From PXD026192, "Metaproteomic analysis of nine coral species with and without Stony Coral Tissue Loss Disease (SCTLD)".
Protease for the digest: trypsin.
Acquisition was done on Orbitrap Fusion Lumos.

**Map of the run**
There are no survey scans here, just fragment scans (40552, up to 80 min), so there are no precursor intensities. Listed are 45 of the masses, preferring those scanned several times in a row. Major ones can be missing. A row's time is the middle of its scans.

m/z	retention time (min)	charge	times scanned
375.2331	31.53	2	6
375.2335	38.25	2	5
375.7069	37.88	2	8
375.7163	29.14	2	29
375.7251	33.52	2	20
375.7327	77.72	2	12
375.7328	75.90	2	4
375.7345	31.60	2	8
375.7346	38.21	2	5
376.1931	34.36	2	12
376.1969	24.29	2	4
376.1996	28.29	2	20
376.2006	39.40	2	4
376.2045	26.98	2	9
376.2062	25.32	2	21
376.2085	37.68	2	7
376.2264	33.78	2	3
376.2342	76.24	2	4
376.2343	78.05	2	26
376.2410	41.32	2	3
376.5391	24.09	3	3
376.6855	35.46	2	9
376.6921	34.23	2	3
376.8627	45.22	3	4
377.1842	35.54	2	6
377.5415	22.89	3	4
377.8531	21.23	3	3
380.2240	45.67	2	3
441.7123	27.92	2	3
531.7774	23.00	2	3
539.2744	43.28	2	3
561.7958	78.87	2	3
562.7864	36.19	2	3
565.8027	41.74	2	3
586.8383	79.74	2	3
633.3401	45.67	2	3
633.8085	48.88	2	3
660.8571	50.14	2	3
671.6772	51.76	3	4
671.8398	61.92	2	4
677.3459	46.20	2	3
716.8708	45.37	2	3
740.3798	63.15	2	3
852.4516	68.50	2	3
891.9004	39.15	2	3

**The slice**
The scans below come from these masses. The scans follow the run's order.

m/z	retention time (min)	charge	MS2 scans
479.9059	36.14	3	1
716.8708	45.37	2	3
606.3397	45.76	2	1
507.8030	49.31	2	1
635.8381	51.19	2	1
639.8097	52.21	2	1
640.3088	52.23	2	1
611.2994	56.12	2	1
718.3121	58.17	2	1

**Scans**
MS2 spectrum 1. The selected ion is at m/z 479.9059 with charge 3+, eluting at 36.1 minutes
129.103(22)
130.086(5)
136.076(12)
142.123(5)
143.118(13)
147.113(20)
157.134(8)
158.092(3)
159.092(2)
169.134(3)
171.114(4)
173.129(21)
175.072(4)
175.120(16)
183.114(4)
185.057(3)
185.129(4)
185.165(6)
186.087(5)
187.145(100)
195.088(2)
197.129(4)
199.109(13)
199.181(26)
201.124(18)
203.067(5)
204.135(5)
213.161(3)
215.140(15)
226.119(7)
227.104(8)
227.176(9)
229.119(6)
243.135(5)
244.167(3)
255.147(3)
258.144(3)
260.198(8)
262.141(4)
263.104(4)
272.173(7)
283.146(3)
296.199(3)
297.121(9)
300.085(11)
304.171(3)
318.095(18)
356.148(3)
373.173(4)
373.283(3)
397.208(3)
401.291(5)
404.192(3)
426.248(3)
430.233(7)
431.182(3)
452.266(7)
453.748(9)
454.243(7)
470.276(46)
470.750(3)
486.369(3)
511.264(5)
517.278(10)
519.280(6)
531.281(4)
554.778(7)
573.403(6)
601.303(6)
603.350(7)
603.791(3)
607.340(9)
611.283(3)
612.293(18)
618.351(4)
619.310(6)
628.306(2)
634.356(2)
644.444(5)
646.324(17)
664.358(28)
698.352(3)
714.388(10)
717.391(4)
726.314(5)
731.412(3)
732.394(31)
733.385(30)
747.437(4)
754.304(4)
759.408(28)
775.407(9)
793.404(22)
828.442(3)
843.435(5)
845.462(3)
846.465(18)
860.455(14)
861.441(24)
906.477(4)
Proposed sequence: TIDSDLEGHPTPR [0.99]
Peak identities:
| m/z | ion |
|---|---|
| 158.092 | y1-NH3 |
| 175.120 | y1 |
| 187.145 | a2 |
| 197.129 | b2-H2O |
| 215.140 | b2 |
| 255.147 | y2-NH3 |
| 272.173 | y2 |
| 300.085 | DSD-H2O internal |
| 304.171 | y5(2+) |
| 318.095 | DSD internal |
| 397.208 | y7(2+) |
| 431.182 | IDSD internal |
| 452.266 | y4-H2O |
| 453.748 | y8(2+) |
| 470.276 | y4 |
| 511.264 | y9(2+) |
| 554.778 | y10(2+) |
| 607.340 | y5 |
| 612.293 | y11(2+) |
| 664.358 | y6 |
| 775.407 | y7-H2O |
| 793.404 | y7 |
| 906.477 | y8 |

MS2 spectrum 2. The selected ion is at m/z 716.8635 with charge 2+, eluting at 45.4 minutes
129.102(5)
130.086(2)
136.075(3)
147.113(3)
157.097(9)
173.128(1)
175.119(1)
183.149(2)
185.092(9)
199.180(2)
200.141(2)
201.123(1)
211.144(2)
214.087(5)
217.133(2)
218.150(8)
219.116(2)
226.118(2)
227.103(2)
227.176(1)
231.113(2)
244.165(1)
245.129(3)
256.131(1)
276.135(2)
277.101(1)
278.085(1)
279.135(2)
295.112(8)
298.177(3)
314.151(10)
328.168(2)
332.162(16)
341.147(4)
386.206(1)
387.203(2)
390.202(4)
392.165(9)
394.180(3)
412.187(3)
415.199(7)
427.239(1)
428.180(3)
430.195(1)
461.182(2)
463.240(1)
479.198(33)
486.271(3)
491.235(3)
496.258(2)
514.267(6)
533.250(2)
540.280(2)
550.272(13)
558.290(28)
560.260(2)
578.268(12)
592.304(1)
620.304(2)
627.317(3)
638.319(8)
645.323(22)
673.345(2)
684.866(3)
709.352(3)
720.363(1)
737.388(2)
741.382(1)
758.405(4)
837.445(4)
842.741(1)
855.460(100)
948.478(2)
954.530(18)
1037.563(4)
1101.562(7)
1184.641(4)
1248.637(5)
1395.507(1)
Proposed sequence: SPFM[Oxidation]VPISPAGDAK [0.99]
Peak identities:
| m/z | ion |
|---|---|
| 129.102 | y1-H2O |
| 130.086 | y1-NH3 |
| 147.113 | y1 |
| 157.097 | a2 |
| 183.149 | PI-CO internal |
| 185.092 | b2 |
| 200.141 | y2-H2O |
| 201.123 | y2-NH3 |
| 211.144 | PI internal |
| 217.133 | PF-CO internal |
| 218.150 | y2 |
| 226.118 | PAG internal |
| 245.129 | PF internal |
| 256.131 | SPA internal |
| 295.112 | FM[Oxidation] internal |
| 298.177 | PIS internal |
| 314.151 | b3-H2O |
| 332.162 | b3 |
| 341.147 | PAGD internal |
| 390.202 | y4 |
| 392.165 | PFM[Oxidation] internal |
| 394.180 | FM[Oxidation]V internal |
| 412.187 | PAGDA internal |
| 415.199 | b4-CH4SO |
| 461.182 | b4-H2O |
| 479.198 | b4 |
| 491.235 | PFM[Oxidation]V internal |
| 514.267 | b5-CH4SO |
| 540.280 | y6-H2O |
| 550.272 | a5 |
| 558.290 | y6 |
| 560.260 | b5-H2O |
| 578.268 | b5 |
| 627.317 | y7-H2O |
| 645.323 | y7 |
| 673.345 | y13(2+) |
| 684.866 | precursor-CH4SO(2+) |
| 741.382 | y8-NH3 |
| 758.405 | y8 |
| 837.445 | y9-H2O |
| 855.460 | y9 |
| 954.530 | y10 |
| 1037.563 | y11-CH4SO |
| 1101.562 | y11 |
| 1184.641 | y12-CH4SO |
| 1248.637 | y12 |

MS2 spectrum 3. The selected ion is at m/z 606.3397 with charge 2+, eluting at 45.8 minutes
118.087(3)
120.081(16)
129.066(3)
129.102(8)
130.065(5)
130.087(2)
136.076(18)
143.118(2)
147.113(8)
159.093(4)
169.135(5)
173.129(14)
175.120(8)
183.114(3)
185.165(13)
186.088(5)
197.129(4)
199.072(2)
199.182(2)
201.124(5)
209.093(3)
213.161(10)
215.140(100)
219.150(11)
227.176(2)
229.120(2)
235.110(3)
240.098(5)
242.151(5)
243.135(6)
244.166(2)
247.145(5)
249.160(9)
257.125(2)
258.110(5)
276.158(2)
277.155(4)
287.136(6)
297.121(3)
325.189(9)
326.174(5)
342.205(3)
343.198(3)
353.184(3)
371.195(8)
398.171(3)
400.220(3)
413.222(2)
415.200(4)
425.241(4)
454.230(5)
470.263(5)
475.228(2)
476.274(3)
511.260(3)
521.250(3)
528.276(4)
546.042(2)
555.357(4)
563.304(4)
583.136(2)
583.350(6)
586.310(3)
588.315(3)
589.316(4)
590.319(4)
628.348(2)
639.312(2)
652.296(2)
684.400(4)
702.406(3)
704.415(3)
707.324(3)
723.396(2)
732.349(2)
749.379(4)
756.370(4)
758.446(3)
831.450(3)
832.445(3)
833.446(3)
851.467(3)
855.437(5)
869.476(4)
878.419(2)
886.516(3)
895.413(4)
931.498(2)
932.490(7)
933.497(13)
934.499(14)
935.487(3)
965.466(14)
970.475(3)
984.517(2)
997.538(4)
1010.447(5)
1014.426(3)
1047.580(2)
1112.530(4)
Proposed sequence: VLEQLTGQQPV [0.99]
Peak identities:
| m/z | ion |
|---|---|
| 118.087 | y1 |
| 185.165 | a2 |
| 197.129 | y2-H2O |
| 213.161 | b2 |
| 215.140 | y2 |
| 287.136 | TGQ internal |
| 325.189 | y3-H2O |
| 326.174 | y3-NH3 |
| 342.205 | b3 |
| 343.198 | y3 |
| 353.184 | LEQ-H2O internal |
| 371.195 | LEQ internal |
| 400.220 | QLTG internal |
| 454.230 | y4-NH3 |
| 470.263 | b4 |
| 528.276 | y5 |
| 583.350 | b5 |
| 684.400 | b6 |
| 851.467 | b8-H2O |
| 869.476 | b8 |
| 997.538 | b9 |

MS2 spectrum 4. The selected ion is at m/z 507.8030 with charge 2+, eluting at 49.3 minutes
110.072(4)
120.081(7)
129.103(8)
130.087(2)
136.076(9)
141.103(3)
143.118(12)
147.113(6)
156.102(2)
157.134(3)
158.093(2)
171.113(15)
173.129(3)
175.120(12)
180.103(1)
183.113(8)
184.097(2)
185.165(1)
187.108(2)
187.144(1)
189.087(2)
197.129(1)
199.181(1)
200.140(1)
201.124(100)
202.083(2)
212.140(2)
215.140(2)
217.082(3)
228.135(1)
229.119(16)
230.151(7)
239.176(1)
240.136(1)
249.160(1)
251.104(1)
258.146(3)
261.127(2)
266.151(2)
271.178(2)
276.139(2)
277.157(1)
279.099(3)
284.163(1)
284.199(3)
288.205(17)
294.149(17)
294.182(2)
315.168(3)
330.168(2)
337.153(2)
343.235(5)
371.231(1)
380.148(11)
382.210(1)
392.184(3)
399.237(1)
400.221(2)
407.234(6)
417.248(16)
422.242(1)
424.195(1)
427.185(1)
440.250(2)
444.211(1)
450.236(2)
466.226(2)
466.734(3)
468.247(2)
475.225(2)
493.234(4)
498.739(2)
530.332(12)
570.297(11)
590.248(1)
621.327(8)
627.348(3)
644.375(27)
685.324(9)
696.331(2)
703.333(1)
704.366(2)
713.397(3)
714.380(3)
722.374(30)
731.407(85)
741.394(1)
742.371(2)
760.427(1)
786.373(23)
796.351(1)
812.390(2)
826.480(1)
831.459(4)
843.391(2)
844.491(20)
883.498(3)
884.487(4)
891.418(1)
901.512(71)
Proposed sequence: LGLSNIELR [0.99]
Peak identities:
| m/z | ion |
|---|---|
| 143.118 | a2 |
| 158.093 | y1-NH3 |
| 171.113 | b2 |
| 173.129 | LS-CO internal |
| 175.120 | y1 |
| 183.113 | LS-H2O internal |
| 200.140 | NI-CO internal |
| 201.124 | LS internal |
| 202.083 | SN internal |
| 228.135 | NI internal |
| 240.136 | GLS-H2O internal |
| 258.146 | GLS internal |
| 271.178 | y2-NH3 |
| 284.199 | b3 |
| 288.205 | y2 |
| 315.168 | LSN internal |
| 343.235 | a4 |
| 371.231 | b4 |
| 399.237 | y3-H2O |
| 400.221 | y3-NH3 |
| 417.248 | y3 |
| 444.211 | SNIE internal |
| 468.247 | b5-NH3 |
| 530.332 | y4 |
| 627.348 | y5-NH3 |
| 644.375 | y5 |
| 713.397 | y6-H2O |
| 714.380 | y6-NH3 |
| 731.407 | y6 |
| 826.480 | y7-H2O |
| 844.491 | y7 |
| 883.498 | y8-H2O |
| 884.487 | y8-NH3 |
| 901.512 | y8 |

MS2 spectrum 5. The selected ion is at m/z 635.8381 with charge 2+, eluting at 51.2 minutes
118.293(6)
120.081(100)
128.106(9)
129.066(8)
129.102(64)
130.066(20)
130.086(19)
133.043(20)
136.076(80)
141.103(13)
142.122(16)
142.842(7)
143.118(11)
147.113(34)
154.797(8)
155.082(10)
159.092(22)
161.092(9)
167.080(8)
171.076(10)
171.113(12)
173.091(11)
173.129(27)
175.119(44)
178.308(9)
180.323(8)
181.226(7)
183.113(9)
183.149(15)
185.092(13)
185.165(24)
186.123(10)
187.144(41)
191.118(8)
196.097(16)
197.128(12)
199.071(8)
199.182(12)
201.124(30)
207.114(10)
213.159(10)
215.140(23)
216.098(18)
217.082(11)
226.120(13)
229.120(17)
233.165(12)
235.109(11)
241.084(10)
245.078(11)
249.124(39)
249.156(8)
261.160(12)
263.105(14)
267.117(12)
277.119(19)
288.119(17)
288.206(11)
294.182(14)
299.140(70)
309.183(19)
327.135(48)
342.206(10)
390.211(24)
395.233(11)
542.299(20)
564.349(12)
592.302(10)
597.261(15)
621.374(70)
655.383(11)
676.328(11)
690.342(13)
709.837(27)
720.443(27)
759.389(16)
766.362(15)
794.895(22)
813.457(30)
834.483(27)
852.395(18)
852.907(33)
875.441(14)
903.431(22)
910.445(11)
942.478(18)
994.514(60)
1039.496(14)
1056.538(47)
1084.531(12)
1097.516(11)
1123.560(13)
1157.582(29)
Proposed sequence: ITNEGTLFTFK [0.99]
Peak identities:
| m/z | ion |
|---|---|
| 120.081 | immonium F |
| 129.102 | y1-H2O |
| 130.086 | y1-NH3 |
| 147.113 | y1 |
| 187.144 | a2 |
| 197.128 | b2-H2O |
| 215.140 | b2 |
| 288.119 | EGT internal |
| 294.182 | y2 |
| 395.233 | y3 |
| 542.299 | y4 |
| 655.383 | y5 |
| 813.457 | y7 |
| 1056.538 | y9 |
| 1157.582 | y10 |

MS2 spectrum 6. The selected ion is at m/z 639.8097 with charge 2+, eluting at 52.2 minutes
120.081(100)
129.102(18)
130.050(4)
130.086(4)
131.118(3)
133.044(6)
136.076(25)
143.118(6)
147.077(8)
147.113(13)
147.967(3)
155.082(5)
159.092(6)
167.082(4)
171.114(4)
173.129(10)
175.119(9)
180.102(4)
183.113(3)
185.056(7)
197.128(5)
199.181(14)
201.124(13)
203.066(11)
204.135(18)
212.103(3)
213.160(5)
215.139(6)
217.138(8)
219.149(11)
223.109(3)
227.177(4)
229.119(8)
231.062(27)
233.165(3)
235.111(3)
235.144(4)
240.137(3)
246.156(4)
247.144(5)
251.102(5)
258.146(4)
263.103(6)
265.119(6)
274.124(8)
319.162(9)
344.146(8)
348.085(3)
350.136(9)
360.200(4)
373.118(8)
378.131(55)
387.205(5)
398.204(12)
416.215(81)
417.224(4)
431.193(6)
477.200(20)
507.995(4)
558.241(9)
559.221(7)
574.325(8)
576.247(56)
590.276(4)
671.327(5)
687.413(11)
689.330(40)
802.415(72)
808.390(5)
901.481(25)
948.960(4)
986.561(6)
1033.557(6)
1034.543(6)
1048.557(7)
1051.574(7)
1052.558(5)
Proposed sequence: DDFVLLC[Carbamidomethyl]PDGK [0.99]
Peak identities:
| m/z | ion |
|---|---|
| 120.081 | immonium F |
| 129.102 | y1-H2O |
| 130.086 | y1-NH3 |
| 133.044 | immonium C(cam) |
| 147.113 | y1 |
| 199.181 | LL-CO internal |
| 203.066 | a2 |
| 204.135 | y2 |
| 213.160 | VL internal |
| 219.149 | FV-CO internal |
| 227.177 | LL internal |
| 231.062 | b2 |
| 247.144 | FV internal |
| 263.103 | DF internal |
| 274.124 | LC[Carbamidomethyl] internal |
| 319.162 | y3 |
| 350.136 | a3 |
| 373.118 | C[Carbamidomethyl]PD internal |
| 378.131 | b3 |
| 387.205 | LLC[Carbamidomethyl] internal |
| 398.204 | y4-H2O |
| 416.215 | y4 |
| 477.200 | b4 |
| 558.241 | y5-H2O |
| 559.221 | y5-NH3 |
| 576.247 | y5 |
| 671.327 | y6-H2O |
| 689.330 | y6 |
| 802.415 | y7 |
| 901.481 | y8 |
| 1048.557 | y9 |

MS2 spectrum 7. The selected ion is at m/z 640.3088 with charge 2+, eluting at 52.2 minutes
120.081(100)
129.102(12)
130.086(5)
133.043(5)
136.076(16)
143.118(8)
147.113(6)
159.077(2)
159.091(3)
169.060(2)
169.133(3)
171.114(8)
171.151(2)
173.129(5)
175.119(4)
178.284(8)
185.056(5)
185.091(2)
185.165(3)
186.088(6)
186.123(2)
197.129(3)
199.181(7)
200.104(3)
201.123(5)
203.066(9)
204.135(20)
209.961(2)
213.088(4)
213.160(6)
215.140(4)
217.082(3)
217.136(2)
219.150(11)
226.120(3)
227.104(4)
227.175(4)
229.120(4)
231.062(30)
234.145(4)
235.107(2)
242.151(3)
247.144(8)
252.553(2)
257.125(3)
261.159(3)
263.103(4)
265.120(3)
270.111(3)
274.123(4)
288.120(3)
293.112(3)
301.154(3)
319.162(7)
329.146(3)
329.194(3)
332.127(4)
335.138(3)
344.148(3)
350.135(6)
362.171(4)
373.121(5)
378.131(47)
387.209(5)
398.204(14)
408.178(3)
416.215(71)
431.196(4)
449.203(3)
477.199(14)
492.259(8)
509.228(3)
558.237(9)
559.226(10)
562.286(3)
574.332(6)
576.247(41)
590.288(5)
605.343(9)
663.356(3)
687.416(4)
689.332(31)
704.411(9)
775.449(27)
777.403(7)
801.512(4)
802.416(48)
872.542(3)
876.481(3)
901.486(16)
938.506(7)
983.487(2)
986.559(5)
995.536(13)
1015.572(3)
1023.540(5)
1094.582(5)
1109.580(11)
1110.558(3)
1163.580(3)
Proposed sequence: DDFVLLC[Carbamidomethyl]PDGK as its M+1 isotope [0.99]
Peak identities:
| m/z | ion |
|---|---|
| 120.081 | immonium F |
| 129.102 | y1-H2O |
| 130.086 | y1-NH3 |
| 133.043 | immonium C(cam) |
| 147.113 | y1 |
| 185.091 | PD-CO internal |
| 185.165 | VL-CO internal |
| 186.123 | y2-H2O |
| 199.181 | LL-CO internal |
| 203.066 | a2 |
| 204.135 | y2 |
| 213.088 | PD internal |
| 213.160 | VL internal |
| 219.150 | FV-CO internal |
| 227.175 | LL internal |
| 231.062 | b2 |
| 235.107 | DF-CO internal |
| 247.144 | FV internal |
| 263.103 | DF internal |
| 270.111 | PDG internal |
| 274.123 | LC[Carbamidomethyl] internal |
| 301.154 | y3-H2O |
| 319.162 | y3 |
| 350.135 | a3 |
| 362.171 | DFV internal |
| 373.121 | C[Carbamidomethyl]PD internal |
| 378.131 | b3 |
| 387.209 | LLC[Carbamidomethyl] internal |
| 398.204 | y4-H2O |
| 416.215 | y4 |
| 449.203 | a4 |
| 477.199 | b4 |
| 558.237 | y5-H2O |
| 559.226 | y5-NH3 |
| 562.286 | a5 |
| 576.247 | y5 |
| 590.288 | b5 |
| 689.332 | y6 |
| 802.416 | y7 |
| 901.486 | y8 |
| 1163.580 | y10 |

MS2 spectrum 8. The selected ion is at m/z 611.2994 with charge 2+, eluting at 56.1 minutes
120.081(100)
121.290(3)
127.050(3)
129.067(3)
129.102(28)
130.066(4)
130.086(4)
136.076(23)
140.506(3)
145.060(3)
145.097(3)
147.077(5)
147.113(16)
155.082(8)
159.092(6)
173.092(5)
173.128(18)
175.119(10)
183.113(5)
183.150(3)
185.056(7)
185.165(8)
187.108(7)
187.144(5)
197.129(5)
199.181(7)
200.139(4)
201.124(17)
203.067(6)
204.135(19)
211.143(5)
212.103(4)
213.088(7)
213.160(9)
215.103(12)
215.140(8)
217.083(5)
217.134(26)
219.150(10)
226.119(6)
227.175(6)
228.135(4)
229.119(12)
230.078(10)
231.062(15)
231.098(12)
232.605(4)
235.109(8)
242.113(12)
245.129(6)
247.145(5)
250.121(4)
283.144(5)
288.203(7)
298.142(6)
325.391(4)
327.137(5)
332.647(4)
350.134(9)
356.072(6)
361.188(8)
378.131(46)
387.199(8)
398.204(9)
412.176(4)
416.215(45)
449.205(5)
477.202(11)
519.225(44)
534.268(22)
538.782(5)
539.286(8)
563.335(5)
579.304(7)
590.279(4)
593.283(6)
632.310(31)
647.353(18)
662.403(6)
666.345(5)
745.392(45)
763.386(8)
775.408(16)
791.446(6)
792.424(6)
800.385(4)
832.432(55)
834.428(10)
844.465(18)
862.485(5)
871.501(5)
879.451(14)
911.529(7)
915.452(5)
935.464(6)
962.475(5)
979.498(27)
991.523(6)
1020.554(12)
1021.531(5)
Compared with scan 6, the neutral mass is about 57.02 Da lighter. Shared peaks include scan 6's b2, b3, b4, y1, y2 and y4. Moved by the same mass: scan 6's y5 to 519.225, y6 to 632.310, y7 to 745.392, y8 to 844.465, y9 to 991.523.
Proposed sequence: DDFVLLCPDGK [0.99]
Peak identities:
| m/z | ion |
|---|---|
| 120.081 | immonium F |
| 129.102 | y1-H2O |
| 130.086 | y1-NH3 |
| 147.113 | y1 |
| 187.108 | y2-NH3 |
| 203.067 | a2 |
| 204.135 | y2 |
| 231.062 | b2 |
| 350.134 | a3 |
| 378.131 | b3 |
| 398.204 | y4-H2O |
| 416.215 | y4 |
| 449.205 | a4 |
| 477.202 | b4 |
| 519.225 | y5 |
| 590.279 | b5 |
| 632.310 | y6 |
| 745.392 | y7 |
| 844.465 | y8 |
| 991.523 | y9 |

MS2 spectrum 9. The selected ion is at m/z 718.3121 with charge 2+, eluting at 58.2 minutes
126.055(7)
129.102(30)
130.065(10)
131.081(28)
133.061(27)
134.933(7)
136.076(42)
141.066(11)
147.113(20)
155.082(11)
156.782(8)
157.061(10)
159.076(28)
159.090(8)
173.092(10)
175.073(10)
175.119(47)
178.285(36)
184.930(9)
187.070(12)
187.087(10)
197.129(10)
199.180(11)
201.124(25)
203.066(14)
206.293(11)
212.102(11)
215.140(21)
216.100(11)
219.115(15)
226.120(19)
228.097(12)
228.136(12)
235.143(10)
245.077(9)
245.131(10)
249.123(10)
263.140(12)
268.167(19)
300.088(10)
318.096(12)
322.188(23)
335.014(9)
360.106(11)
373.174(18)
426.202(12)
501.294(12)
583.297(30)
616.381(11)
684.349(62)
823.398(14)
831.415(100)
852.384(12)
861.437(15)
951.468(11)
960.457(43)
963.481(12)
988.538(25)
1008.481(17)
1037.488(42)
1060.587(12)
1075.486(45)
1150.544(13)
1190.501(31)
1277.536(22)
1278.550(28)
Proposed sequence: ASSDDEFTNFFR [0.99]
Peak identities:
| m/z | ion |
|---|---|
| 131.081 | a2 |
| 141.066 | b2-H2O |
| 159.076 | b2 |
| 175.119 | y1 |
| 228.097 | b3-H2O |
| 318.096 | SDD internal |
| 322.188 | y2 |
| 360.106 | DDE internal |
| 583.297 | y4 |
| 684.349 | y5 |
| 831.415 | y6 |
| 960.457 | y7 |
| 1075.486 | y8 |
| 1190.501 | y9 |
| 1277.536 | y10 |
| 1278.550 | y10 13C |

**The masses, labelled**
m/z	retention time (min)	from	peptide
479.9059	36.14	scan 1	TIDSDLEGHPTPR
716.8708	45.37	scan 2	SPFM[Oxidation]VPISPAGDAK
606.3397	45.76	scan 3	VLEQLTGQQPV
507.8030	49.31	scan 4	LGLSNIELR
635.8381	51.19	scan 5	ITNEGTLFTFK
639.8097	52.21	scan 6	DDFVLLC[Carbamidomethyl]PDGK
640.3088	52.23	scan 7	DDFVLLC[Carbamidomethyl]PDGK as its M+1 isotope
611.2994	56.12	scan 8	DDFVLLCPDGK
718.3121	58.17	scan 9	ASSDDEFTNFFR